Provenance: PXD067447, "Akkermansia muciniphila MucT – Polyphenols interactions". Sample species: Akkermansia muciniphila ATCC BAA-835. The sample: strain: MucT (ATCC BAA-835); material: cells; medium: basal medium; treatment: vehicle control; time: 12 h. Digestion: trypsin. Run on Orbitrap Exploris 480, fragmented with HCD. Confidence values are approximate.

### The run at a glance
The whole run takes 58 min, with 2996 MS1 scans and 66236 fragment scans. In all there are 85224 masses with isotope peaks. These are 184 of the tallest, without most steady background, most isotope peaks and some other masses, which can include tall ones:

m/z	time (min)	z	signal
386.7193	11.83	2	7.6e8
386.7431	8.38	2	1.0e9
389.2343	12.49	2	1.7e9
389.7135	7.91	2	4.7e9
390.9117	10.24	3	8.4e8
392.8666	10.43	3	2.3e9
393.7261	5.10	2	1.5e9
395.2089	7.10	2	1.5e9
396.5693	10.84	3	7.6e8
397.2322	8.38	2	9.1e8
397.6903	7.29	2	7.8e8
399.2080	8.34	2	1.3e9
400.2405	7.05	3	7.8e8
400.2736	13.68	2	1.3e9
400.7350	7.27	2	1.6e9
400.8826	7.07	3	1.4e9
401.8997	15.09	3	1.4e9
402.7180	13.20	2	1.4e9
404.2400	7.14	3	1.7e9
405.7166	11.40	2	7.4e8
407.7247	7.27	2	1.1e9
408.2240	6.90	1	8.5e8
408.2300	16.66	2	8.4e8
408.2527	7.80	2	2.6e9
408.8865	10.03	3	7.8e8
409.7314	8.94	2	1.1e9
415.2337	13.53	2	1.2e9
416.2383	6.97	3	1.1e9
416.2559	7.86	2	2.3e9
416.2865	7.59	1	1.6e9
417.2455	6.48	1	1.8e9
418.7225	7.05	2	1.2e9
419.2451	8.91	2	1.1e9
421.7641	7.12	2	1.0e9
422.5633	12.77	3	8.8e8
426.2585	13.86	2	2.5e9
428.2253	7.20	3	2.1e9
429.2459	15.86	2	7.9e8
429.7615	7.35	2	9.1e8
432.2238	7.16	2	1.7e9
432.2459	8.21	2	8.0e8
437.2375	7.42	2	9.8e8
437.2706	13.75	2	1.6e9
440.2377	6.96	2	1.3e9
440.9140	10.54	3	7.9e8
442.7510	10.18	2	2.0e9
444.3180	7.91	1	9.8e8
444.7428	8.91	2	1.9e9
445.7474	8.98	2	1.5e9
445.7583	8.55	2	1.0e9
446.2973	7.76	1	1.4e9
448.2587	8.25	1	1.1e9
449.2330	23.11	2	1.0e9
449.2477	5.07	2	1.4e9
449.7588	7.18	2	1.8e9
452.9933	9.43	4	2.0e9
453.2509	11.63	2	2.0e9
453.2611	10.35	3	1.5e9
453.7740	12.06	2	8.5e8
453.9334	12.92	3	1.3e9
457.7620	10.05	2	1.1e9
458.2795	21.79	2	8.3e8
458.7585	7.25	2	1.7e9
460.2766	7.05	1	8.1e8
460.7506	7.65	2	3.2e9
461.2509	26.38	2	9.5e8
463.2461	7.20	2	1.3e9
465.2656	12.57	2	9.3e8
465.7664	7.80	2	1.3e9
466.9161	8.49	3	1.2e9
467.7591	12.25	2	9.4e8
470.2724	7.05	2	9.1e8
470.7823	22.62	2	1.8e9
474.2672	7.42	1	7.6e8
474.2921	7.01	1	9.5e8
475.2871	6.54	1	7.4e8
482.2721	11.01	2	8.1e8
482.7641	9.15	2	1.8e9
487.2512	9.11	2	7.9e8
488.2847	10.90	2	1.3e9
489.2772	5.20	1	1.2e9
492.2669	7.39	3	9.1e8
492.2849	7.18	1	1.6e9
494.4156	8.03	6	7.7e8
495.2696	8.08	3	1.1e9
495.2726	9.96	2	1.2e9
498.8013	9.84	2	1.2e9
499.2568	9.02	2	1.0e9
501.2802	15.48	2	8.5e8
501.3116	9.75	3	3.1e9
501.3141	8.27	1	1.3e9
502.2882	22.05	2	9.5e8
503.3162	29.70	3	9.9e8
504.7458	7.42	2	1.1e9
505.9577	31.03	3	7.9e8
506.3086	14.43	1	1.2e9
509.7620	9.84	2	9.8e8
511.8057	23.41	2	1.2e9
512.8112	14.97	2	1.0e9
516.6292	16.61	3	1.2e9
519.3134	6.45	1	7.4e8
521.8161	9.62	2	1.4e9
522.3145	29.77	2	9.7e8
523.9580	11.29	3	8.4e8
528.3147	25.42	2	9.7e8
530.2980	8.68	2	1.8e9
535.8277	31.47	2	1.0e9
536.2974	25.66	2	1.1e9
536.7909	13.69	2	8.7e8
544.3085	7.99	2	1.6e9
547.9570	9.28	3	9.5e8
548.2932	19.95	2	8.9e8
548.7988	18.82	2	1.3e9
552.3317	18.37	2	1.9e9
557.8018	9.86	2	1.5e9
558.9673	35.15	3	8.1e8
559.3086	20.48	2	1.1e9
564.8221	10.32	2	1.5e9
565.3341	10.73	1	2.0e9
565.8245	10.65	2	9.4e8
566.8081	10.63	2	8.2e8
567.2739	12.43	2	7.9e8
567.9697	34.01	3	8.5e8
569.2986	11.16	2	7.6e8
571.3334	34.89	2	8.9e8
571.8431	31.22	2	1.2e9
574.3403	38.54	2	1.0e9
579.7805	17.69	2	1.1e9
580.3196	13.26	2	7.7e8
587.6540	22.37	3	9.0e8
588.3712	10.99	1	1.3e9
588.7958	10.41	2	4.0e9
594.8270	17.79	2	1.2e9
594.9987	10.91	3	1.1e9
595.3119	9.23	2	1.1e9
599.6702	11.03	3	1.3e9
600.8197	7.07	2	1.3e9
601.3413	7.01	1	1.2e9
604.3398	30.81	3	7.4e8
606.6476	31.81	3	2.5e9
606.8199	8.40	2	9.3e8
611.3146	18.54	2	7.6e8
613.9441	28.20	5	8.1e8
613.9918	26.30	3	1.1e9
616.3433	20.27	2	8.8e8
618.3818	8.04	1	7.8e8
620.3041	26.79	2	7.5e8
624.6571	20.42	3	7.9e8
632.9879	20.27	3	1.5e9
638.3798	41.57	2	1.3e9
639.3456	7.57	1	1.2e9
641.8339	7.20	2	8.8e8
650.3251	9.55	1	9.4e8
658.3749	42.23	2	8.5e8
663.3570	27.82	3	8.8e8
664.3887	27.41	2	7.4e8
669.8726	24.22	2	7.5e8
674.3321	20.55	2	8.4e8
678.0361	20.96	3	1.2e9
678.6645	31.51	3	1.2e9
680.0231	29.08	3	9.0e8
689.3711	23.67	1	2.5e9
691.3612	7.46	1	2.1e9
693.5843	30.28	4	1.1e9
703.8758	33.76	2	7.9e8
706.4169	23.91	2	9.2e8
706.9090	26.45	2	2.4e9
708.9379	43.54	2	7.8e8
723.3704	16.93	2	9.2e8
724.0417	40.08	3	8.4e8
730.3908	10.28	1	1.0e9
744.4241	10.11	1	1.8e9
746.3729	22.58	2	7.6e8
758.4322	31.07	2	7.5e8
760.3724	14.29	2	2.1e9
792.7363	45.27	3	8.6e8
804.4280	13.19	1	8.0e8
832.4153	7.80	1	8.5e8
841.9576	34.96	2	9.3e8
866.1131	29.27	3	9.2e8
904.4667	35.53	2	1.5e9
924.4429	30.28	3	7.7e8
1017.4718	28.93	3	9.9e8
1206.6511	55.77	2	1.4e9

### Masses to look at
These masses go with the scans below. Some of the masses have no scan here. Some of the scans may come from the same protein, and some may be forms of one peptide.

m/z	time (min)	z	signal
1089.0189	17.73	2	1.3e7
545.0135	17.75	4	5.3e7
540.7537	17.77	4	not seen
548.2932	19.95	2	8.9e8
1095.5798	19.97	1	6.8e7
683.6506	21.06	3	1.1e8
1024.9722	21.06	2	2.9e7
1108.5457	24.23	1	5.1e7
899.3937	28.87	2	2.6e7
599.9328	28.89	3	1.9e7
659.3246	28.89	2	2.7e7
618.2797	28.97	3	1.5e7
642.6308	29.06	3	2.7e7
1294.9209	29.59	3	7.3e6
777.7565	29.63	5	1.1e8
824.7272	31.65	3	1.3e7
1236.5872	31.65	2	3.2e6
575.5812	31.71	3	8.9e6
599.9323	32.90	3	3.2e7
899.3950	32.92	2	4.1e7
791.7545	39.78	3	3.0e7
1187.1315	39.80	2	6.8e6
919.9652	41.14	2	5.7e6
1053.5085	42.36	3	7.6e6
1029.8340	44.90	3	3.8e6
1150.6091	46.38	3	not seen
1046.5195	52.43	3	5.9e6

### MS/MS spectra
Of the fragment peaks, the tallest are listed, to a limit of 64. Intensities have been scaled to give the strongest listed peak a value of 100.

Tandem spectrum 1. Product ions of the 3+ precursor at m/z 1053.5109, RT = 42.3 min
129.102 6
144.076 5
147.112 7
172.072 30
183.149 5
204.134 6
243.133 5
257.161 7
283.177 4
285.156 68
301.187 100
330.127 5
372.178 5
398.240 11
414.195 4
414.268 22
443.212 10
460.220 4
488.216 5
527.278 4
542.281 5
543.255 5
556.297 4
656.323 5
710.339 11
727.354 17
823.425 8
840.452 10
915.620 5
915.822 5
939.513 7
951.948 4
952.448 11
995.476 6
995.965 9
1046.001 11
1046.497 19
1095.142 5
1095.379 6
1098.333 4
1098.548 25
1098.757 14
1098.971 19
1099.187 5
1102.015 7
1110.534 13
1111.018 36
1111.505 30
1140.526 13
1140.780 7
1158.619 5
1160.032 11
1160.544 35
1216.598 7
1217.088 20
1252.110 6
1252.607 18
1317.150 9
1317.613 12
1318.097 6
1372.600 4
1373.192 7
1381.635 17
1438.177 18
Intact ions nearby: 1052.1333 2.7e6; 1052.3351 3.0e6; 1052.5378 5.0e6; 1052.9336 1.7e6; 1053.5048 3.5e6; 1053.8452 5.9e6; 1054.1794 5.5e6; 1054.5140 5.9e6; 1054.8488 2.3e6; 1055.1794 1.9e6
Interpreted peaks: {"y1": 147.112, "y2": 204.134, "y3": 301.187, "y4": 414.268, "y12": 1158.619, "y19(2+)": 951.948, "y20(2+)": 995.476, "y21(2+)": 1046.001, "y23(2+)": 1160.032, "y24(2+)": 1216.598, "y25(2+)": 1252.110, "b2": 172.072, "b3": 285.156, "b4": 398.240, "b5": 527.278, "b6": 656.323, "b7": 727.354, "b8": 840.452, "b9": 939.513, "y1-18": 129.102, "y3-18": 283.177, "b7-17": 710.339, "b8-17": 823.425, "a2": 144.076, "a3": 257.161, "int. IE": 243.133, "int. EEA": 330.127, "int. IEE": 372.178, "int. IEEA": 443.212, "y21(2+) 13C": 1046.497}
Peptide: NGIIEEALVETSGC[+71.0371]SGMTHSAAMAAEILPGK (favoured)

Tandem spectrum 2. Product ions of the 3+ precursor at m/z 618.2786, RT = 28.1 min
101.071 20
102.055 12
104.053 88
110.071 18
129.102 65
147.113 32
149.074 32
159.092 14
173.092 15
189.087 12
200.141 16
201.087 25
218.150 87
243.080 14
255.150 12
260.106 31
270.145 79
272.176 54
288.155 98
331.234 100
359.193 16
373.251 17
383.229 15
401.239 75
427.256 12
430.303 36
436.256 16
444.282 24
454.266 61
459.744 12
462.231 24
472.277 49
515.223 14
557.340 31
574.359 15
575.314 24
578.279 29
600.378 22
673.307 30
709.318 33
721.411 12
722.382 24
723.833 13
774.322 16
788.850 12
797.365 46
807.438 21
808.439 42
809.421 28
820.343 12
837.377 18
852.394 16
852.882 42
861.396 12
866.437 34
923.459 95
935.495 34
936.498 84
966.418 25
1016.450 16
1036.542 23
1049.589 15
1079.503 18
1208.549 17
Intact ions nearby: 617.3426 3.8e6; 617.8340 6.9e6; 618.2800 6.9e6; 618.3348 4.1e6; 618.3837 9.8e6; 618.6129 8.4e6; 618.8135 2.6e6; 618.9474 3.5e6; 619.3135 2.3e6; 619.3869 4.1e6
Interpreted peaks: no assignments
Peptide: unknown

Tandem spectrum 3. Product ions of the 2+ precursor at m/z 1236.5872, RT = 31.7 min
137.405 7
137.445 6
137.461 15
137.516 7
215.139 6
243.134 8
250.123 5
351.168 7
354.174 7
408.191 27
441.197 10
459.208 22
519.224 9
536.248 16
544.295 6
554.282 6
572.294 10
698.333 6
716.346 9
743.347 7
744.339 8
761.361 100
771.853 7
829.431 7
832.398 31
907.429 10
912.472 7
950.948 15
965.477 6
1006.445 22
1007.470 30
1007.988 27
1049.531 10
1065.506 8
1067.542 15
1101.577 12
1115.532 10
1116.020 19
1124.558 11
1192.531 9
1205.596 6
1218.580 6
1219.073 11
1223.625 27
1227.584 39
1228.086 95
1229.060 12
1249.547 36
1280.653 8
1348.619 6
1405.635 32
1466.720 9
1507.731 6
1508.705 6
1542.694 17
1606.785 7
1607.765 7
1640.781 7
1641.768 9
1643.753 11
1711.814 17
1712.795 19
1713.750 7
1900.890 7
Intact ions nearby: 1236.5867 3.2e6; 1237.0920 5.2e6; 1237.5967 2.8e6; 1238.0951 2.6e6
Interpreted peaks: {"y2": 250.123, "y3": 351.168, "y4": 408.191, "y5": 536.248, "y7": 761.361, "y8": 832.398, "y9": 1006.445, "y10": 1192.531, "y11": 1249.547, "y12": 1348.619, "y13": 1405.635, "y14": 1542.694, "y14(2+)": 771.853, "y15": 1643.753, "y17(2+)": 907.429, "y18": 1900.890, "y18(2+)": 950.948, "y21(2+)": 1115.532, "b2": 243.134, "b4": 459.208, "b5": 572.294, "b7": 716.346, "b8": 829.431, "b10": 1067.542, "b11": 1124.558, "b12": 1223.625, "b13": 1280.653, "b14": 1466.720, "b15": 1640.781, "b16": 1711.814, "y5-17": 519.224, "y7-18": 743.347, "y7-17": 744.339, "b4-18": 441.197, "b5-18": 554.282, "b7-18": 698.333, "b9-18": 912.472, "b10-18": 1049.531, "a2": 215.139, "a5": 544.295, "precursor-18(2+)": 1227.584, "precursor-17(2+)": 1228.086}
Peptide: EITDISGLTHGVGWC[+71.0371]APQQGTCK (probable)

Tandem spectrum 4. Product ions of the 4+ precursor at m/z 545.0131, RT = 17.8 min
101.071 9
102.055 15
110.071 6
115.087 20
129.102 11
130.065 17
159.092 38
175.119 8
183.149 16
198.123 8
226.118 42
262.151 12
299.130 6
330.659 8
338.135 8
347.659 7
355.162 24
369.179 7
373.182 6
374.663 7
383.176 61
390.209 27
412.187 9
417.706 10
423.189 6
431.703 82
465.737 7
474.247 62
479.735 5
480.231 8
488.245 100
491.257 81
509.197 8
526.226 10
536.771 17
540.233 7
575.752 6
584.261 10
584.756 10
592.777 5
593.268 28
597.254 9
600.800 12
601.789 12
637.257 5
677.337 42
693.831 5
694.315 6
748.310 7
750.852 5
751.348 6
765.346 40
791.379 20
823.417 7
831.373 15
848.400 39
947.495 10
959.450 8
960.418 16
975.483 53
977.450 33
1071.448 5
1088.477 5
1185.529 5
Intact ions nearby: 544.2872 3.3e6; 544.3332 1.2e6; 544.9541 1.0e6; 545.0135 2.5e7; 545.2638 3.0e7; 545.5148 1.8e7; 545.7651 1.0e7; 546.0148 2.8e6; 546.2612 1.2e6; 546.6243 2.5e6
Interpreted peaks: {"y1": 175.119, "y2": 262.151, "y3": 390.209, "y4": 491.257, "y5": 677.337, "y6": 791.379, "y7": 848.400, "y8": 977.450, "b5": 540.233, "b6": 597.254, "b6(2+)": 299.130, "b7": 694.315, "b7(2+)": 347.659, "b8": 765.346, "b8(2+)": 383.176, "b9(2+)": 431.703, "b10": 975.483, "b10(2+)": 488.245, "b11(2+)": 536.771, "b12(2+)": 600.800, "b14(2+)": 693.831, "b15(2+)": 750.852, "y3-17": 373.182, "y5-17(2+)": 330.659, "y7-17": 831.373, "y8-17": 960.418, "y9-17": 1088.477, "y10-17": 1185.529, "y10-18(2+)": 592.777, "y10-17(2+)": 593.268, "b8-17(2+)": 374.663, "b9-17(2+)": 423.189, "b10-17(2+)": 479.735, "int. PQ-28": 198.123, "int. PQ": 226.118, "int. PQE": 355.162, "int. PQEGN": 526.226, "immonium Q": 101.071, "immonium E": 102.055, "immonium H": 110.071, "immonium W": 159.092, "b15(2+) 13C": 751.348}
Peptide: KGCNHGPAPIPQEGNWTQSR (secure)

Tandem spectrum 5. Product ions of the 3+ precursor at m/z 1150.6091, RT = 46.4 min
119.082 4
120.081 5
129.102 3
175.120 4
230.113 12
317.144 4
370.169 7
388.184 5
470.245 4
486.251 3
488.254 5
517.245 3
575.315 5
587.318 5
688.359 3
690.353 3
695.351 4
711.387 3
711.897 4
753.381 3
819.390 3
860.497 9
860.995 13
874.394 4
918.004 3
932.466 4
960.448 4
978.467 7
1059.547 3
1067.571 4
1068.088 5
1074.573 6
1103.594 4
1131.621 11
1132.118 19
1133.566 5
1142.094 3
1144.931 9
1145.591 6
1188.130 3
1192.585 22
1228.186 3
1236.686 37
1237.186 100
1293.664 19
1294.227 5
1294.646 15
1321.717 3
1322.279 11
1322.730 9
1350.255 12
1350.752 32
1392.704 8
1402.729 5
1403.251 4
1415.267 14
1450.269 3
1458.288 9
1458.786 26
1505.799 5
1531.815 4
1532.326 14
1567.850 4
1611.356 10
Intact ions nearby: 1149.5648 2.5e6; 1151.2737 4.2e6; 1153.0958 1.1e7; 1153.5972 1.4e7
Interpreted peaks: {"y1": 175.120, "y13(2+)": 711.387, "y16(2+)": 860.497, "y17(2+)": 918.004, "y20(2+)": 1067.571, "y22(2+)": 1131.621, "y24(2+)": 1236.686, "y26(2+)": 1321.717, "y27(2+)": 1350.255, "y29(2+)": 1458.288, "y30(2+)": 1531.815, "b2": 230.113, "b3": 317.144, "b4": 388.184, "b10": 978.467, "y24-17(2+)": 1228.186, "b4-18": 370.169, "b5-18": 517.245, "b10-18": 960.448, "precursor-17(3+)": 1144.931, "immonium F": 120.081, "y16(2+) 13C": 860.995, "y22(2+) 13C": 1132.118, "y24(2+) 13C": 1237.186, "y27(2+) 13C": 1350.752, "y29(2+) 13C": 1458.786, "y30(2+) 13C": 1532.326}
Peptide: TQSAFSEGGLPIGAGLEDLGKGLRSQIGTLYGTR (probable)

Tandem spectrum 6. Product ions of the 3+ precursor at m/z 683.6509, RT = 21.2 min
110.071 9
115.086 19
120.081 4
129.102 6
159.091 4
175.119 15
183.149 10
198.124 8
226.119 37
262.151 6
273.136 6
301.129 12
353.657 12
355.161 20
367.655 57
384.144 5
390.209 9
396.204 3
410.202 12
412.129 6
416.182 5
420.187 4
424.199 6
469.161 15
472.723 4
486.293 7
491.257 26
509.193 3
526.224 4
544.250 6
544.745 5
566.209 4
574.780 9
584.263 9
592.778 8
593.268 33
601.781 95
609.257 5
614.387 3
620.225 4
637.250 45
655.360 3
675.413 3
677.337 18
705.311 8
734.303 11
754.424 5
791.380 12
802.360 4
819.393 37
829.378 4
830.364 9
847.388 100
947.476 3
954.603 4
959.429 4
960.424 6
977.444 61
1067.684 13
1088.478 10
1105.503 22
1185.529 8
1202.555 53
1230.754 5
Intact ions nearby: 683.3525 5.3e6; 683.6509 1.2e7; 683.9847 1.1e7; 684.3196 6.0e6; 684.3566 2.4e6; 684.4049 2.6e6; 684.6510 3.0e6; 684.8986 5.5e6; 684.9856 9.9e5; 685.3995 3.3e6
Against scan 4, this peptide measures about 128.09 Da lighter. Shared peaks include that scan's y1, y2, y3, y4, y5, y6 and y8. Moved by the same mass, divided by the ion's charge: scan 4's b6 to 469.161 (b5 here), b7 to 566.209 (b6 here), b8 to 637.250 (b7 here), b9(2+) to 367.655 (b8(2+) here), b10 to 847.388 (b9 here).
Interpreted peaks: {"y1": 175.119, "y2": 262.151, "y3": 390.209, "y4": 491.257, "y5": 677.337, "y6": 791.380, "y8": 977.444, "y9": 1105.503, "y10": 1202.555, "y10(2+)": 601.781, "b5": 469.161, "b6": 566.209, "b7": 637.250, "b8": 734.303, "b8(2+)": 367.655, "b9": 847.388, "b9(2+)": 424.199, "b10(2+)": 472.723, "b16(2+)": 830.364, "y8-18": 959.429, "y8-17": 960.424, "y9-17": 1088.478, "y9-18(2+)": 544.250, "y9-17(2+)": 544.745, "y10-17": 1185.529, "y10-18(2+)": 592.778, "y10-17(2+)": 593.268, "b7-17": 620.225, "b9-18": 829.378, "a7": 609.257, "a9": 819.393, "int. PQ-28": 198.124, "int. PQ": 226.119, "int. PQE": 355.161, "int. PQEGN": 526.224, "immonium H": 110.071, "immonium W": 159.091}
Peptide: GCNHGPAPIPQEGNWTQSR (secure)
Probably mixed in: HYLQLVKPELK, 2+, precursor 684.41. Ions: b2 301.129, y4 486.293, y5 614.387, b5 655.360, b6 754.424, y8 954.603, y9 1067.684

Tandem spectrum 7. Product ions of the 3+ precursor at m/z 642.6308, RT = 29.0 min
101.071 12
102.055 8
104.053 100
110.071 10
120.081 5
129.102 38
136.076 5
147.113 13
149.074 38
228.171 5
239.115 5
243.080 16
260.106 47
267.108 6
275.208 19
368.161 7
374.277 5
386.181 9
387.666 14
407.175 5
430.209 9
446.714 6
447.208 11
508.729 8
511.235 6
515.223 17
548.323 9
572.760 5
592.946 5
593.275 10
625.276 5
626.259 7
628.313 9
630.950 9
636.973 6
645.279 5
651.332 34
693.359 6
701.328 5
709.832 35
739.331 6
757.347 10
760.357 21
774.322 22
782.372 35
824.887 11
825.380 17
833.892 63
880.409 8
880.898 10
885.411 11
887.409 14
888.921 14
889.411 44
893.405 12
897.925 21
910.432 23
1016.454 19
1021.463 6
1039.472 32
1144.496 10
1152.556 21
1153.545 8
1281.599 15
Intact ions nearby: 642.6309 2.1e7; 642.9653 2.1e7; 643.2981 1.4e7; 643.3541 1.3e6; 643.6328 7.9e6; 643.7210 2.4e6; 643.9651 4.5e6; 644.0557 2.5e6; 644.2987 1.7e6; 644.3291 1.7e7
Interpreted peaks: {"y1": 147.113, "y2": 275.208, "y3": 374.277, "y4": 548.323, "y5": 651.332, "y6": 782.372, "y7": 910.432, "y8": 1039.472, "y9": 1152.556, "y10": 1281.599, "y11(2+)": 709.832, "y12(2+)": 760.357, "y13(2+)": 833.892, "y14(2+)": 897.925, "b2": 260.106, "b3": 407.175, "b5": 645.279, "b6": 774.322, "b6(2+)": 387.666, "b7": 887.409, "b8": 1016.454, "b8(2+)": 508.729, "b9(2+)": 572.760, "y1-18": 129.102, "y7-17": 893.405, "y7-17(2+)": 447.208, "y8-18": 1021.463, "y8-18(2+)": 511.235, "y13-18(2+)": 824.887, "y13-17(2+)": 825.380, "y14-18(2+)": 888.921, "y14-17(2+)": 889.411, "b2-17": 243.080, "int. VK": 228.171, "int. TH": 239.115, "int. HE": 267.108, "int. FTH": 386.181, "int. FTHE": 515.223, "immonium Q": 101.071, "immonium E": 102.055, "immonium M": 104.053, "immonium H": 110.071, "immonium F": 120.081}
Peptide: MQFTHEIEQMCC[+71.0371]VKK (probable)

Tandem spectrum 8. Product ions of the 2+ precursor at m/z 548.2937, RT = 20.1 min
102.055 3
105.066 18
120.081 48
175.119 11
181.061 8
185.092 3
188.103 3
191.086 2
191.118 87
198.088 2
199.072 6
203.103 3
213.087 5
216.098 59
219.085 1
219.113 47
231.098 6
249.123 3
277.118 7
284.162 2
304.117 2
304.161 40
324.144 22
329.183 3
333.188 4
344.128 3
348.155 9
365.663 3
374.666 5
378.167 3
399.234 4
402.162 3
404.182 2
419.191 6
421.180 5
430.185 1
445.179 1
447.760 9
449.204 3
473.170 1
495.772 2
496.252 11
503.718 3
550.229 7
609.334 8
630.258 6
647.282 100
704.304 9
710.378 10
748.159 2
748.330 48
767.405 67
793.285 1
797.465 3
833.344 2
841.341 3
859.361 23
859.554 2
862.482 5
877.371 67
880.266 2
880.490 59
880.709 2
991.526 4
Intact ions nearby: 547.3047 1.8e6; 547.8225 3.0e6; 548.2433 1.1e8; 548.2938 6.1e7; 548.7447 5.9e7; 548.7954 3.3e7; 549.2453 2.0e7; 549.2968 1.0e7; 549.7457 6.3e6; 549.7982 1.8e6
Interpreted peaks: {"y1": 175.119, "y3": 333.188, "y4": 496.252, "y5": 609.334, "y6": 710.378, "y7": 767.405, "y8": 880.490, "b2": 216.098, "b3": 329.183, "y8-18": 862.482, "y9-17": 991.526, "y9-18(2+)": 495.772, "b2-18": 198.088, "b2-17": 199.072, "a2": 188.103}
Peptide: SQIGTLYGTR (secure)
Probably mixed in: AFETPMDER, 2+, precursor 548.24. Ions: b2 219.113, y2 304.161, b3 348.155, y3 419.191, b4 449.204, y4 550.229, y5 647.282, y6 748.330, y7 877.371

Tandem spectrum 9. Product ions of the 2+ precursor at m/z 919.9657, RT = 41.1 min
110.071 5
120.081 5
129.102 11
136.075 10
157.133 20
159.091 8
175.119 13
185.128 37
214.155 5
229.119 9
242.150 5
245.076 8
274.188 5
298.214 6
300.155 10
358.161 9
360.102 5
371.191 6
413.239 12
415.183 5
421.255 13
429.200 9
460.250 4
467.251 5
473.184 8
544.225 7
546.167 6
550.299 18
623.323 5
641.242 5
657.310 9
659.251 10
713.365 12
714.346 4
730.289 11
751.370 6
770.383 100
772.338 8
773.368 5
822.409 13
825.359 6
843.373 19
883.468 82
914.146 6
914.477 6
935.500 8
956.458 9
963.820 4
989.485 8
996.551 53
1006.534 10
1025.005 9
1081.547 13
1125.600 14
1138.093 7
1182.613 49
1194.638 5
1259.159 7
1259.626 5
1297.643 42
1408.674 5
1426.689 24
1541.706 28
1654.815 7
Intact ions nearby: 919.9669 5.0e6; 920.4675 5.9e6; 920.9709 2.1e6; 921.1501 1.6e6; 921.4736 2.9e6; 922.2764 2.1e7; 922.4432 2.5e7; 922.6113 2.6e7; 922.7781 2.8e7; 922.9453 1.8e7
Interpreted peaks: {"y1": 175.119, "y2": 274.188, "y3": 421.255, "y4": 550.299, "y5": 713.365, "y6": 770.383, "y7": 883.468, "y8": 996.551, "y9": 1125.600, "y10": 1182.613, "y11": 1297.643, "y12": 1426.689, "y13": 1541.706, "b2": 185.128, "b3": 298.214, "b4": 413.239, "b6": 657.310, "b8": 843.373, "b9": 956.458, "y12-18": 1408.674, "b8-18": 825.359, "a2": 157.133, "int. LD": 229.119, "int. DE": 245.076, "int. ALD": 300.155, "int. LDE": 358.161, "int. DED": 360.102, "int. DGEI": 415.183, "int. ALDE": 429.200, "immonium F": 120.081, "immonium Y": 136.075}
Peptide: LALDEDGEIIGYEFVR (secure)

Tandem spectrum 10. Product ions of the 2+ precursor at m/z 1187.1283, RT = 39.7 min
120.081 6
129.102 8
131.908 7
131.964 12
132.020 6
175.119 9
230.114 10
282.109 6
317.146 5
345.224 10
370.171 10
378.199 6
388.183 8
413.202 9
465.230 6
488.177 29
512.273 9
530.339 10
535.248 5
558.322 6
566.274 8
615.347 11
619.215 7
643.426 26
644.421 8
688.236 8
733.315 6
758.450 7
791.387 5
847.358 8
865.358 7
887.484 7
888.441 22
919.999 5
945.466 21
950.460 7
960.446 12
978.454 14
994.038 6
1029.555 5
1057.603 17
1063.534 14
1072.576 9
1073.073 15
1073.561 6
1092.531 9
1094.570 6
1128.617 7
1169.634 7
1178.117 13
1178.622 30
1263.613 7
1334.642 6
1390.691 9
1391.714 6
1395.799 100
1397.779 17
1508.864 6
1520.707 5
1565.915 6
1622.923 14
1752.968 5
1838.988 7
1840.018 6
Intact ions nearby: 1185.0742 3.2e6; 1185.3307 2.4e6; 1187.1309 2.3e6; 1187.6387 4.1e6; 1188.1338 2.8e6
Compared with scan 5, the neutral mass is about 1076.56 Da lighter. Recurring here: that scan's b2, b3, b4, b10 and y1. Shifted by that mass, divided by the ion's charge: that scan's y29(2+) to 919.999 (y19(2+) here).
Interpreted peaks: {"y1": 175.119, "y3": 345.224, "y5": 530.339, "y6": 643.426, "y7": 758.450, "y8": 887.484, "y10": 1057.603, "y14": 1395.799, "y15": 1508.864, "y16": 1565.915, "y17": 1622.923, "y19": 1838.988, "y19(2+)": 919.999, "y22(2+)": 1072.576, "b2": 230.114, "b3": 317.146, "b4": 388.183, "b5": 535.248, "b9": 865.358, "b10": 978.454, "b4-18": 370.171, "b7-18": 733.315, "b9-18": 847.358, "b10-18": 960.446, "a10": 950.460, "precursor-18(2+)": 1178.117, "precursor-17(2+)": 1178.622, "immonium F": 120.081, "y22(2+) 13C": 1073.073}
Peptide: TQSAFSEGGLPIGAGLEDLGKGLR (secure)

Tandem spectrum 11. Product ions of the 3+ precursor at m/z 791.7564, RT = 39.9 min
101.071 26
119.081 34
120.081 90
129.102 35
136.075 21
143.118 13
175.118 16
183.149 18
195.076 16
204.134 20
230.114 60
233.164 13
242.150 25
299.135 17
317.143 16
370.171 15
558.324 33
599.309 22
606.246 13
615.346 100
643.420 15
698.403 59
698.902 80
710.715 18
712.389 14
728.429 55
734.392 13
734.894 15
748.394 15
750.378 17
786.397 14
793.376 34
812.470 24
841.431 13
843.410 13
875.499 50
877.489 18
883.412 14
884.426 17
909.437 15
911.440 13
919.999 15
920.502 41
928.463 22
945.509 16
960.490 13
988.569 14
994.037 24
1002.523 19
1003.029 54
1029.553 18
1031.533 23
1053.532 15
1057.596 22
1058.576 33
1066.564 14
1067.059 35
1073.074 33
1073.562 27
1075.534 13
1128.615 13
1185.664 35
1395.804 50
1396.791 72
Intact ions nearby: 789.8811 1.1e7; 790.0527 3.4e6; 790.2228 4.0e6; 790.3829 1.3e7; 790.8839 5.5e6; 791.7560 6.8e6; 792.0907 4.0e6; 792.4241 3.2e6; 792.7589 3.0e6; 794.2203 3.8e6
The same neutral mass as scan 10, at another charge and at about the same time. Recurring here: scan 10's b2, b3, y1, y6, y10, y14 and y19(2+).
Interpreted peaks: {"y1": 175.118, "y6": 643.420, "y10": 1057.596, "y11": 1128.615, "y12": 1185.664, "y14": 1395.804, "y14(2+)": 698.403, "y19(2+)": 919.999, "b2": 230.114, "b3": 317.143, "b3-18": 299.135, "b4-18": 370.171, "immonium Q": 101.071, "immonium F": 120.081, "y14(2+) 13C": 698.902}
Peptide: TQSAFSEGGLPIGAGLEDLGKGLR (probable)
Probably mixed in: AGLQDENRPIGSFLFLGPTGVGK, 3+, precursor 791.76. Ions: y2 204.134, b3 242.150, y6 558.324, y7 615.346, y8 728.429, y9 875.499

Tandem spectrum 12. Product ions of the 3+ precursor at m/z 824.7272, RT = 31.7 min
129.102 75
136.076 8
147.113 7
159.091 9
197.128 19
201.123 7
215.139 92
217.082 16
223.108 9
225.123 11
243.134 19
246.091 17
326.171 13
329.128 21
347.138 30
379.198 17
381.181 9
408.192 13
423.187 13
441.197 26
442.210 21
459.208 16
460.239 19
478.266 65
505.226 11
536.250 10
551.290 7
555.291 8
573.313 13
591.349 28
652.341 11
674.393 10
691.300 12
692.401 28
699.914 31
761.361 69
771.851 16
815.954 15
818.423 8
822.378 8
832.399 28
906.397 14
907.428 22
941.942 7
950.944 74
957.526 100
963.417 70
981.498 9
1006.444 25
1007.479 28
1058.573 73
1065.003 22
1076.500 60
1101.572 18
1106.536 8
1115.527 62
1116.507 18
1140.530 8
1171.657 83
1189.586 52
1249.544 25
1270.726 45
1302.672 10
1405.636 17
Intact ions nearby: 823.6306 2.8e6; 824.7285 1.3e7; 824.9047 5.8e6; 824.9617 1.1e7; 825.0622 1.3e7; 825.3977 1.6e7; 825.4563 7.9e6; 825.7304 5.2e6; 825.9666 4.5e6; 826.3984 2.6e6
The same neutral mass as scan 3, in a different charge state and at about the same time. Recurring here: scan 3's y8, y9, y11, y13, y14(2+), y17(2+), y18(2+) and y21(2+).
Interpreted peaks: {"y1": 147.113, "y4": 408.192, "y5": 536.250, "y7": 761.361, "y7(2+)": 381.181, "y8": 832.399, "y9": 1006.444, "y11": 1249.544, "y13": 1405.636, "y14(2+)": 771.851, "y15(2+)": 822.378, "y17(2+)": 907.428, "y18(2+)": 950.944, "y19(2+)": 1007.479, "y20(2+)": 1065.003, "y21(2+)": 1115.527, "b2": 243.134, "b4": 459.208, "y1-18": 129.102, "y18-18(2+)": 941.942, "b2-18": 225.123, "b3-18": 326.171, "b4-18": 441.197, "a2": 215.139, "immonium W": 159.091}
Peptide: EITDISGLTHGVGWC[+71.0371]APQQGTCK (probable)

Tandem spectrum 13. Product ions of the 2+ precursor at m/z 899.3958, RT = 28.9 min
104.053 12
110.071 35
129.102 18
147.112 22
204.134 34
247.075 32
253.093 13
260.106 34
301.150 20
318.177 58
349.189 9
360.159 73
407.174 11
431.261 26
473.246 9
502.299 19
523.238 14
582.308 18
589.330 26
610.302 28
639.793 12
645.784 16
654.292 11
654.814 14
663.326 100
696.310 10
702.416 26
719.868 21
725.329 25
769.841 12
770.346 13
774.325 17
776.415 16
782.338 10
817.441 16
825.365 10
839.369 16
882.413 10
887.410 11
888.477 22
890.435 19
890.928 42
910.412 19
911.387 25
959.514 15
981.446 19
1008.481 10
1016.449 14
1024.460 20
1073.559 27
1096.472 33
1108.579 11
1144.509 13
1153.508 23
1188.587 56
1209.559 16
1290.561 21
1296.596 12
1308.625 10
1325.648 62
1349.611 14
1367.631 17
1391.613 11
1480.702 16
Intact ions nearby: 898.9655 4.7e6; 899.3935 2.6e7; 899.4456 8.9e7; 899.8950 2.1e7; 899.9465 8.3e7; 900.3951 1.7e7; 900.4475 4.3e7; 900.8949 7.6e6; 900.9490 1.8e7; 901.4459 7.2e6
Relative to scan 7, this peptide measures about 128.09 Da lighter. The peaks in common include that scan's b2, b3, b6, b7, b8 and y1. Shifted by that mass: that scan's y5 to 523.238 (y4 here), y7 to 782.338 (y6 here), y8 to 911.387 (y7 here), y9 to 1024.460 (y8 here), y10 to 1153.508 (y9 here).
Interpreted peaks: {"y1": 147.112, "y3": 349.189, "y4": 523.238, "y6": 782.338, "y7": 911.387, "y8": 1024.460, "y9": 1153.508, "y10": 1290.561, "y10(2+)": 645.784, "y11": 1391.613, "y11(2+)": 696.310, "y12(2+)": 769.841, "b2": 260.106, "b3": 407.174, "b6": 774.325, "b7": 887.410, "b8": 1016.449, "b9": 1144.509, "y1-18": 129.102, "y13-17(2+)": 825.365, "immonium M": 104.053, "immonium H": 110.071, "y12(2+) 13C": 770.346}
Peptide: MQFTHEIEQMC[+71.0371]CVK (favoured)

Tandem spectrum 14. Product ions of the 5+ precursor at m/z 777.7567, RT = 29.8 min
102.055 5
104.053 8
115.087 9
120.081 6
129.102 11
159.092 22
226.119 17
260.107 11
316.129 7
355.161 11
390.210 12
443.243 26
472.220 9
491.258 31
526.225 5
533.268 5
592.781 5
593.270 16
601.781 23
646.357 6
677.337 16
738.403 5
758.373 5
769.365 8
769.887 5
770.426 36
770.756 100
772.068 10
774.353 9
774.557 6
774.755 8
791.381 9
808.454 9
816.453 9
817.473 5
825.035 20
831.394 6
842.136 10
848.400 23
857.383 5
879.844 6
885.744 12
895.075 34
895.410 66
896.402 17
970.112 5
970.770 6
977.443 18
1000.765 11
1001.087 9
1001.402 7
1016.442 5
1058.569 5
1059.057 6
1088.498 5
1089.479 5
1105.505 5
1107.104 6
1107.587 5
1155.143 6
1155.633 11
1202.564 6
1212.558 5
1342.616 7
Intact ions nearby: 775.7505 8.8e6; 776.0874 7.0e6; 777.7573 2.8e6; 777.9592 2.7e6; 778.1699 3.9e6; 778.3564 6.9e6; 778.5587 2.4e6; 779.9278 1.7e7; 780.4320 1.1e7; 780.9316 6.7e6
Against scan 4, the neutral mass is about 1707.72 Da heavier. Recurring here: that scan's y3, y4, y5, y6, y7 and y8.
Interpreted peaks: {"y3": 390.210, "y4": 491.258, "y5": 677.337, "y6": 791.381, "y7": 848.400, "y8": 977.443, "y9": 1105.505, "y10": 1202.564, "y10(2+)": 601.781, "b2": 260.107, "b22(3+)": 825.035, "b23(3+)": 857.383, "b24(3+)": 895.075, "b26(3+)": 970.112, "y10-18(2+)": 592.781, "y10-17(2+)": 593.270, "precursor-17(5+)": 774.353, "int. GPA": 226.119, "int. PQE": 355.161, "int. PQEGN": 526.225, "immonium E": 102.055, "immonium M": 104.053, "immonium F": 120.081, "immonium W": 159.092, "precursor-17(5+) 13C": 774.557, "precursor-17(5+) 13C2": 774.755, "b24(3+) 13C": 895.410}
Peptide: MQFTHEIEQMCCVKKGCNHGPAPIPQEGNWTQSR (probable)

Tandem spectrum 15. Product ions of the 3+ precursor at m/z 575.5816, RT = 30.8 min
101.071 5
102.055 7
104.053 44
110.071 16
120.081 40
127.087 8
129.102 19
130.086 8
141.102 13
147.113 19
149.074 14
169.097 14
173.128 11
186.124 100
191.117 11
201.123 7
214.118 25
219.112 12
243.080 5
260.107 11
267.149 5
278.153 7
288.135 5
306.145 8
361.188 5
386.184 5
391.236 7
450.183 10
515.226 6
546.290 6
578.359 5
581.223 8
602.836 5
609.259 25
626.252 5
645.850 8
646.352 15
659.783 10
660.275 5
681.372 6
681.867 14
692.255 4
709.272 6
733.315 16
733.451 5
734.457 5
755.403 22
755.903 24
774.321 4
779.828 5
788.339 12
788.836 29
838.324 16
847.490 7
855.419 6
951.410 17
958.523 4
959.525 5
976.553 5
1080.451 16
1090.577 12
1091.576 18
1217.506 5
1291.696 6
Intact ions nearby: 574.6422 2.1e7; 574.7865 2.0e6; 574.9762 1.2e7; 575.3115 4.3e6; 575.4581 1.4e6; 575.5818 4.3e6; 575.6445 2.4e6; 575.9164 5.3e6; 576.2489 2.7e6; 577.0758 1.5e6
Interpreted peaks: no assignments
Peptide: none found

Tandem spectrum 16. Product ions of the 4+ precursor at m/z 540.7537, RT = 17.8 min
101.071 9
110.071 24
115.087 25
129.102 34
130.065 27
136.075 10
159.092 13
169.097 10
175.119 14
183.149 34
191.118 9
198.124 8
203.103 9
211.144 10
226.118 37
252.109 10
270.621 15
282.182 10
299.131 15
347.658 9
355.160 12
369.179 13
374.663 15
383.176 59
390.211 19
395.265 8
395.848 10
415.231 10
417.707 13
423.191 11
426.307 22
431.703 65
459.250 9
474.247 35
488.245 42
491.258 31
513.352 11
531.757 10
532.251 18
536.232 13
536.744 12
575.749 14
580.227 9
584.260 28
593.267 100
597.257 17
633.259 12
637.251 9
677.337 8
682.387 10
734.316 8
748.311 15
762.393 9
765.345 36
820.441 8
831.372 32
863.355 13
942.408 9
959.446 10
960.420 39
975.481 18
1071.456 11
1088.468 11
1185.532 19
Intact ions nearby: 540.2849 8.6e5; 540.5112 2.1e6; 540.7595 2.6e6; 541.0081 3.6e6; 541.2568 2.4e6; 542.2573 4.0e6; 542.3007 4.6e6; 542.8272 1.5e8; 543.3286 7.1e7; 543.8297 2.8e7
Interpreted peaks: {"y1": 175.119, "y3": 390.211, "y4": 491.258, "y5": 677.337, "y7": 831.372, "y8": 960.420, "y9": 1088.468, "y10": 1185.532, "y10(2+)": 593.267, "b5(2+)": 270.621, "b6": 597.257, "b6(2+)": 299.131, "b7(2+)": 347.658, "b8": 765.345, "b8(2+)": 383.176, "b9(2+)": 431.703, "b10": 975.481, "b10(2+)": 488.245, "y8-18": 942.408, "y9-17": 1071.456, "y9-17(2+)": 536.232, "y10-18(2+)": 584.260, "b2-17": 169.097, "b6-17": 580.227, "b8-17(2+)": 374.663, "b9-17(2+)": 423.191, "int. PI-28": 183.149, "int. PQ-28": 198.124, "int. PI": 211.144, "int. PQ": 226.118, "int. NH": 252.109, "int. API": 282.182, "int. PQE": 355.160, "immonium Q": 101.071, "immonium H": 110.071, "immonium W": 159.092}
Peptide: KGCNHGPAPIPQEGN[-17.0265]WTQSR (uncertain)

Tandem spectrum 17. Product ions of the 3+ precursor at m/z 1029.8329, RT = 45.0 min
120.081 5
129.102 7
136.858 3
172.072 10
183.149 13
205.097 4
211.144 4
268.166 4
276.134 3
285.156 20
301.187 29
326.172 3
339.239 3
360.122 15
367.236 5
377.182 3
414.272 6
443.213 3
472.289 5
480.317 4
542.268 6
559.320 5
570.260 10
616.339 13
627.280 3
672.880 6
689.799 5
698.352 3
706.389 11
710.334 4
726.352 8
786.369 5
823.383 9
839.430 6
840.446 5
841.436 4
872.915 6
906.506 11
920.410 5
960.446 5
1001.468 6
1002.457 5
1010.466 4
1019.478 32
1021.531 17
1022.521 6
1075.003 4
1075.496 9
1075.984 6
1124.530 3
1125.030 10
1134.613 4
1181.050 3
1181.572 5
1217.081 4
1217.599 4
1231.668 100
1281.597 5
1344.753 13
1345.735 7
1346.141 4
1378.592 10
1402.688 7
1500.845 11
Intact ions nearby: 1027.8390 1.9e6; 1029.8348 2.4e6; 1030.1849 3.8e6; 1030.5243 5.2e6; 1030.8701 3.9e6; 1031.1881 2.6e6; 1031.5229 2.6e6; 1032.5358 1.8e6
Interpreted peaks: {"y3": 301.187, "y4": 414.272, "y21(2+)": 1010.466, "y23(2+)": 1124.530, "b2": 172.072, "b3": 285.156, "b8": 840.446, "y1-18": 129.102, "y21-18(2+)": 1001.468, "b7-17": 710.334}
Peptide: NGIIEEALVETSGCSGMTHSAAMAAEILPGK (probable)

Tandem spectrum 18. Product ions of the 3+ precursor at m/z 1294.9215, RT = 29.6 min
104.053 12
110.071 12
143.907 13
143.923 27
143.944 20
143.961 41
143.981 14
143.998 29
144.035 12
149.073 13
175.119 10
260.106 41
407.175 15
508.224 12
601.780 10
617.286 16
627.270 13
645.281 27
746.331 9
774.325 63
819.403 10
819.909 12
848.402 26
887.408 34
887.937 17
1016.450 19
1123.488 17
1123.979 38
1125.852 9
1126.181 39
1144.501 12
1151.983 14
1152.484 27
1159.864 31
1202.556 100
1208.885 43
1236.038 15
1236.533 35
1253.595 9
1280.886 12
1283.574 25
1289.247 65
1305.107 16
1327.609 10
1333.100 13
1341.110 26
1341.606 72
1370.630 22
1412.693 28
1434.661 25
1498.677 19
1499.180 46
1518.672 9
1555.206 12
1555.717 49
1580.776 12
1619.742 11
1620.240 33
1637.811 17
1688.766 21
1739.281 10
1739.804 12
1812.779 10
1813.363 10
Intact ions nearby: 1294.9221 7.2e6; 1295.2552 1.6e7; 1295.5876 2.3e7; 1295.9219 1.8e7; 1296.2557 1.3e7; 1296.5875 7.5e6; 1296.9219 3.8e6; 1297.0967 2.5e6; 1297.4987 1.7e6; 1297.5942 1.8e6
Interpreted peaks: no assignments
Peptide: no reliable match

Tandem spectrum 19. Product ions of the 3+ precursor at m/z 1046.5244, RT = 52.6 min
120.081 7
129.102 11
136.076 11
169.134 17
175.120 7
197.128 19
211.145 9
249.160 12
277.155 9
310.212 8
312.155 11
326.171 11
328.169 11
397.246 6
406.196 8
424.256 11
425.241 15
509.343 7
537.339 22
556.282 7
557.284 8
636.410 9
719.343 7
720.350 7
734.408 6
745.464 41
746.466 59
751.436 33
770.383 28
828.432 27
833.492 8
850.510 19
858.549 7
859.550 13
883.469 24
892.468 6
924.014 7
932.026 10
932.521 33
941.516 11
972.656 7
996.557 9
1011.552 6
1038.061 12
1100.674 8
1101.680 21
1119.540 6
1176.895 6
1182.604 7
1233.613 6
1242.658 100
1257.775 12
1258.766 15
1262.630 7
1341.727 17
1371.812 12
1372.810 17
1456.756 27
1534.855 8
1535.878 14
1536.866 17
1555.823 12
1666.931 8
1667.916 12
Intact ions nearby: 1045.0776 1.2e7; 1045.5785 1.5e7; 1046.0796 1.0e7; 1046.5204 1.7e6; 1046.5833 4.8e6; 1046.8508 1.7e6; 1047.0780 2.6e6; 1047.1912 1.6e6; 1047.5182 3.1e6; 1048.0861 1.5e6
Against scan 9, the neutral mass is about 1298.63 Da heavier. Recurring here: scan 9's y1, y6, y7, y8 and y10.
Interpreted peaks: {"y1": 175.120, "y6": 770.383, "y7": 883.469, "y8": 996.557, "y10": 1182.604, "b2": 277.155, "b3": 406.196, "b20-17(2+)": 1119.540, "a2": 249.160, "immonium F": 120.081, "immonium Y": 136.076}
Peptide: YLEMAEGYITKLALDEDGEIIGYEFVR (probable)
Probably mixed in: IDPVMYNGVEIIPLQFLK, 2+, precursor 1045.08. Ions: b3 326.171, b4 425.241, b5 556.282, b6 719.343, y6 745.464, y7 858.549, y9 1100.674

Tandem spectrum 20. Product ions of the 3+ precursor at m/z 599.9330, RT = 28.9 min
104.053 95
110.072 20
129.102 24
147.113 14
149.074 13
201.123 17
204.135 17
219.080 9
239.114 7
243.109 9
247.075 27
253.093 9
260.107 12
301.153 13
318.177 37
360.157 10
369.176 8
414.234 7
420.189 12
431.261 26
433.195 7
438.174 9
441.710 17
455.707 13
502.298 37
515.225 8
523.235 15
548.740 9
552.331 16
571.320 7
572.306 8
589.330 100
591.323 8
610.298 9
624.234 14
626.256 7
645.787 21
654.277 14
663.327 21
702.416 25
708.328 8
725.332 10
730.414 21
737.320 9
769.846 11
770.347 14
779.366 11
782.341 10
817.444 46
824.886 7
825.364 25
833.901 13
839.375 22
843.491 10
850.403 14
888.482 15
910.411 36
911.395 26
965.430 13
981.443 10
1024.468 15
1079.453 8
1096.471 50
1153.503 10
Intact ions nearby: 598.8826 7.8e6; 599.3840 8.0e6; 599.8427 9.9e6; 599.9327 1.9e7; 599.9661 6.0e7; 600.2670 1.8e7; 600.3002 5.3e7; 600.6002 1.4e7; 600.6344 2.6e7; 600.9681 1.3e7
Against scan 7, this peptide measures about 128.09 Da lighter. Shared peaks include that scan's b2 and y1. Moved by the same mass: that scan's y5 to 523.235 (y4 here), y6 to 654.277 (y5 here), y7 to 782.341 (y6 here), y8 to 911.395 (y7 here), y9 to 1024.468 (y8 here).
Interpreted peaks: {"y1": 147.113, "y4": 523.235, "y5": 654.277, "y6": 782.341, "y7": 911.395, "y8": 1024.468, "y9": 1153.503, "y10(2+)": 645.787, "y12(2+)": 769.846, "b2": 260.107, "y1-18": 129.102, "y13-17(2+)": 825.364, "int. FTHE": 515.225, "immonium M": 104.053, "immonium H": 110.072, "y12(2+) 13C": 770.347}
Peptide: MQFTHEIEQMC[+71.0371]CVK (favoured)

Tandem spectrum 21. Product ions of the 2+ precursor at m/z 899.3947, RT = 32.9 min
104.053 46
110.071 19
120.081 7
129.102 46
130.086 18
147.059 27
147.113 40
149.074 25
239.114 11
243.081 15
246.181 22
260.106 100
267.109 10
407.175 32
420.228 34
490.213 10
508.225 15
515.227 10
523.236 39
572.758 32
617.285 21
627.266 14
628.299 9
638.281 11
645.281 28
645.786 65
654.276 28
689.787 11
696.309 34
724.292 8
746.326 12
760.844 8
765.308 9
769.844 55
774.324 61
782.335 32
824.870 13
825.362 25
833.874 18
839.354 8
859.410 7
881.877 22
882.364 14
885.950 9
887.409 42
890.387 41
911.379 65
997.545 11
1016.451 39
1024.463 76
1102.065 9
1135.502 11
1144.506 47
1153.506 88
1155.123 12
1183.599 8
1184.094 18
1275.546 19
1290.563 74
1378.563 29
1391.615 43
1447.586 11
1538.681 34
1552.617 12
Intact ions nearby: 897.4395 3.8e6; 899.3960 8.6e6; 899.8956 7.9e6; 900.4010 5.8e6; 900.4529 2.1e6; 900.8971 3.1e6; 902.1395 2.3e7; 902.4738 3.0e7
Relative to scan 7, this peptide measures about 128.10 Da lighter. The peaks in common include that scan's b2, b3, b5, b6, b7, b8, b9(2+) and y1. Moved by the same mass: scan 7's y3 to 246.181 (y2 here), y4 to 420.228 (y3 here), y5 to 523.236 (y4 here), y6 to 654.276 (y5 here), y7 to 782.335 (y6 here).
Interpreted peaks: {"y1": 147.113, "y2": 246.181, "y3": 420.228, "y4": 523.236, "y5": 654.276, "y6": 782.335, "y7": 911.379, "y8": 1024.463, "y9": 1153.506, "y10": 1290.563, "y10(2+)": 645.786, "y11": 1391.615, "y11(2+)": 696.309, "y12": 1538.681, "y12(2+)": 769.844, "y13(2+)": 833.874, "b2": 260.106, "b3": 407.175, "b4": 508.225, "b5": 645.281, "b6": 774.324, "b7": 887.409, "b8": 1016.451, "b9": 1144.506, "b9(2+)": 572.758, "b10": 1275.546, "b10(2+)": 638.281, "b11": 1378.563, "b11(2+)": 689.787, "b12": 1552.617, "y1-18": 129.102, "y1-17": 130.086, "y6-17": 765.308, "y9-18": 1135.502, "y12-18(2+)": 760.844, "y13-18(2+)": 824.870, "y13-17(2+)": 825.362, "b2-17": 243.081, "b4-18": 490.213, "b5-18": 627.266, "a5": 617.285, "a6": 746.326, "a7": 859.410, "precursor-18(2+)": 890.387, "int. TH": 239.114, "int. HE": 267.109, "int. FTHE": 515.227, "immonium M": 104.053, "immonium H": 110.071, "immonium F": 120.081}
Peptide: MQFTHEIEQMCC[+71.0371]VK (probable)

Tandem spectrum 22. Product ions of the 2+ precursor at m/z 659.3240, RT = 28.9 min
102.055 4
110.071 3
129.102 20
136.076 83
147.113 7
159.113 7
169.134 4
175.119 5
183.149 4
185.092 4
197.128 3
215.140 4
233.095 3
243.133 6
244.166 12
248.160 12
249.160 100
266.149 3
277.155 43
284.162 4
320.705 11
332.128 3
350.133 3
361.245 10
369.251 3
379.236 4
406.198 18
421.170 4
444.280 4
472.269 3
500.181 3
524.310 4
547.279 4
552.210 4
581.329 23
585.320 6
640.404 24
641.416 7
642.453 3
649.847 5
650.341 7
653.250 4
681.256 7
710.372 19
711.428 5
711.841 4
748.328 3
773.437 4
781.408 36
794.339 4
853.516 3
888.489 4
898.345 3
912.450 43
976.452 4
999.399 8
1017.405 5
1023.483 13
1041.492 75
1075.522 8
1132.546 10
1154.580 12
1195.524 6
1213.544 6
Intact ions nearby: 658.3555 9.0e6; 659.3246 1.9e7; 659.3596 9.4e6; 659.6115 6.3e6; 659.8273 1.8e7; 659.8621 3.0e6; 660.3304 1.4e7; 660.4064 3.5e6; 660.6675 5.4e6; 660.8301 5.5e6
Interpreted peaks: {"y1": 147.113, "y2": 248.160, "y3": 361.245, "y4": 524.310, "y5": 581.329, "y6": 710.372, "y7": 781.408, "y8": 912.450, "y9": 1041.492, "y10": 1154.580, "b2": 277.155, "b3": 406.198, "b7": 794.339, "y1-18": 129.102, "y9-18": 1023.483, "a2": 249.160, "int. IT-18": 197.128, "int. IT": 215.140, "int. LE": 243.133, "int. EMA": 332.128, "int. EGY": 350.133, "int. AEGY": 421.170, "immonium E": 102.055, "immonium Y": 136.076}
Peptide: YLEMAEGYITK (secure)

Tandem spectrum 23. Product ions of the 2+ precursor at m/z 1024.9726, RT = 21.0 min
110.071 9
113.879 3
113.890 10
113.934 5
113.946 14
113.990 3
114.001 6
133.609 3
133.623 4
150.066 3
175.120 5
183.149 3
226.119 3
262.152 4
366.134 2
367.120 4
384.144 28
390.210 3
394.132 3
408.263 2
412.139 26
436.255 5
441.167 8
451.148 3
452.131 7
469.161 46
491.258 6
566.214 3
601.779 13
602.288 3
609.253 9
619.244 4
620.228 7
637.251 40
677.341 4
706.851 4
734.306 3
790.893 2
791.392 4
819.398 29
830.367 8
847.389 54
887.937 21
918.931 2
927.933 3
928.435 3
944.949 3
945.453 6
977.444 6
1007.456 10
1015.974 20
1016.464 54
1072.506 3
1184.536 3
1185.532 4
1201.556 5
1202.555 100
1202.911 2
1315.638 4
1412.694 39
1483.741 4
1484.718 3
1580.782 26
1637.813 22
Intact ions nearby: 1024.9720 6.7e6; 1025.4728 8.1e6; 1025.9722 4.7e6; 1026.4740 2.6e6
The same neutral mass as scan 6, at another charge and at about the same time. Shared peaks include scan 6's y2, y3, y4, y5, y6, y8, y10 and y10(2+).
Interpreted peaks: {"y1": 175.120, "y2": 262.152, "y3": 390.210, "y4": 491.258, "y5": 677.341, "y6": 791.392, "y8": 977.444, "y10": 1202.555, "y10(2+)": 601.779, "y11": 1315.638, "y12": 1412.694, "y12(2+)": 706.851, "y13": 1483.741, "y14": 1580.782, "y14(2+)": 790.893, "y15": 1637.813, "y15(2+)": 819.398, "y16(2+)": 887.937, "y17(2+)": 944.949, "b4": 412.139, "b5": 469.161, "b6": 566.214, "b7": 637.251, "b8": 734.306, "b9": 847.389, "b11": 1072.506, "b12": 1201.556, "b16(2+)": 830.367, "y10-17": 1185.532, "b4-18": 394.132, "b5-18": 451.148, "b5-17": 452.131, "b7-18": 619.244, "b7-17": 620.228, "a4": 384.144, "a5": 441.167, "a7": 609.253, "precursor-18(2+)": 1015.974, "precursor-17(2+)": 1016.464, "int. PQ": 226.119, "int. PIPQ": 436.255, "immonium H": 110.071, "y17(2+) 13C": 945.453}
Peptide: GCNHGPAPIPQEGNWTQSR (secure)

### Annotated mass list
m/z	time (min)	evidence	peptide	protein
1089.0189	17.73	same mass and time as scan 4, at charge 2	KGCNHGPAPIPQEGNWTQSR	NIF system FeS cluster assembly NifU N-terminal domain-containing protein (B2UNK0)
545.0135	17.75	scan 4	KGCNHGPAPIPQEGNWTQSR	NIF system FeS cluster assembly NifU N-terminal domain-containing protein (B2UNK0)
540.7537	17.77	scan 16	KGCNHGPAPIPQEGN[-17.0265]WTQSR (only a guess)	NIF system FeS cluster assembly NifU N-terminal domain-containing protein (B2UNK0), if the peptide is right
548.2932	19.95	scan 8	SQIGTLYGTR	NIF system FeS cluster assembly NifU N-terminal domain-containing protein (B2UNK0)
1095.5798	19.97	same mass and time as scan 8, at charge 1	SQIGTLYGTR	NIF system FeS cluster assembly NifU N-terminal domain-containing protein (B2UNK0)
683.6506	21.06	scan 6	GCNHGPAPIPQEGNWTQSR	NIF system FeS cluster assembly NifU N-terminal domain-containing protein (B2UNK0)
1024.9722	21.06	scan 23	GCNHGPAPIPQEGNWTQSR	NIF system FeS cluster assembly NifU N-terminal domain-containing protein (B2UNK0)
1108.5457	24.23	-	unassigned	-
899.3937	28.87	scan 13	MQFTHEIEQMC[+71.0371]CVK (uncertain)	NIF system FeS cluster assembly NifU N-terminal domain-containing protein (B2UNK0), if the peptide is right
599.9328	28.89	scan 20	MQFTHEIEQMC[+71.0371]CVK (uncertain)	NIF system FeS cluster assembly NifU N-terminal domain-containing protein (B2UNK0), if the peptide is right
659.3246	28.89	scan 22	YLEMAEGYITK	NIF system FeS cluster assembly NifU N-terminal domain-containing protein (B2UNK0)
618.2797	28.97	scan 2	unassigned	-
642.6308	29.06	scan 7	MQFTHEIEQMCC[+71.0371]VKK	NIF system FeS cluster assembly NifU N-terminal domain-containing protein (B2UNK0)
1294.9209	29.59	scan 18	unassigned	-
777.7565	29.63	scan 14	MQFTHEIEQMCCVKKGCNHGPAPIPQEGNWTQSR	NIF system FeS cluster assembly NifU N-terminal domain-containing protein (B2UNK0)
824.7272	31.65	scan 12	EITDISGLTHGVGWC[+71.0371]APQQGTCK	NIF system FeS cluster assembly NifU N-terminal domain-containing protein (B2UNK0)
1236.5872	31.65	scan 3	EITDISGLTHGVGWC[+71.0371]APQQGTCK	NIF system FeS cluster assembly NifU N-terminal domain-containing protein (B2UNK0)
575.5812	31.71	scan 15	unassigned	-
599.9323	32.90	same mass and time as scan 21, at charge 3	MQFTHEIEQMCC[+71.0371]VK	NIF system FeS cluster assembly NifU N-terminal domain-containing protein (B2UNK0)
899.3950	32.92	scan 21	MQFTHEIEQMCC[+71.0371]VK	NIF system FeS cluster assembly NifU N-terminal domain-containing protein (B2UNK0)
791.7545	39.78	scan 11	TQSAFSEGGLPIGAGLEDLGKGLR	NIF system FeS cluster assembly NifU N-terminal domain-containing protein (B2UNK0)
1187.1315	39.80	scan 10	TQSAFSEGGLPIGAGLEDLGKGLR	NIF system FeS cluster assembly NifU N-terminal domain-containing protein (B2UNK0)
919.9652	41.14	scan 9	LALDEDGEIIGYEFVR	NIF system FeS cluster assembly NifU N-terminal domain-containing protein (B2UNK0)
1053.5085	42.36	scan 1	NGIIEEALVETSGC[+71.0371]SGMTHSAAMAAEILPGK (uncertain)	NIF system FeS cluster assembly NifU N-terminal domain-containing protein (B2UNK0), if the peptide is right
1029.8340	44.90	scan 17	NGIIEEALVETSGCSGMTHSAAMAAEILPGK	NIF system FeS cluster assembly NifU N-terminal domain-containing protein (B2UNK0)
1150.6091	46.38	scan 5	TQSAFSEGGLPIGAGLEDLGKGLRSQIGTLYGTR	NIF system FeS cluster assembly NifU N-terminal domain-containing protein (B2UNK0)
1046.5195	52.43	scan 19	YLEMAEGYITKLALDEDGEIIGYEFVR	NIF system FeS cluster assembly NifU N-terminal domain-containing protein (B2UNK0)

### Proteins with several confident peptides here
- Scans 3, 4, 5, 6, 7, 8, 9, 10, 11, 12, 14, 17, 19, 21, 22 and 23: 13 peptides of NIF system FeS cluster assembly NifU N-terminal domain-containing protein (Amuc_1902, B2UNK0). These scans cover residues 1-57, 64-94, 125-158 and 164-190 of its 230 residues. Scans 1, 13, 16 and 20 may belong here too.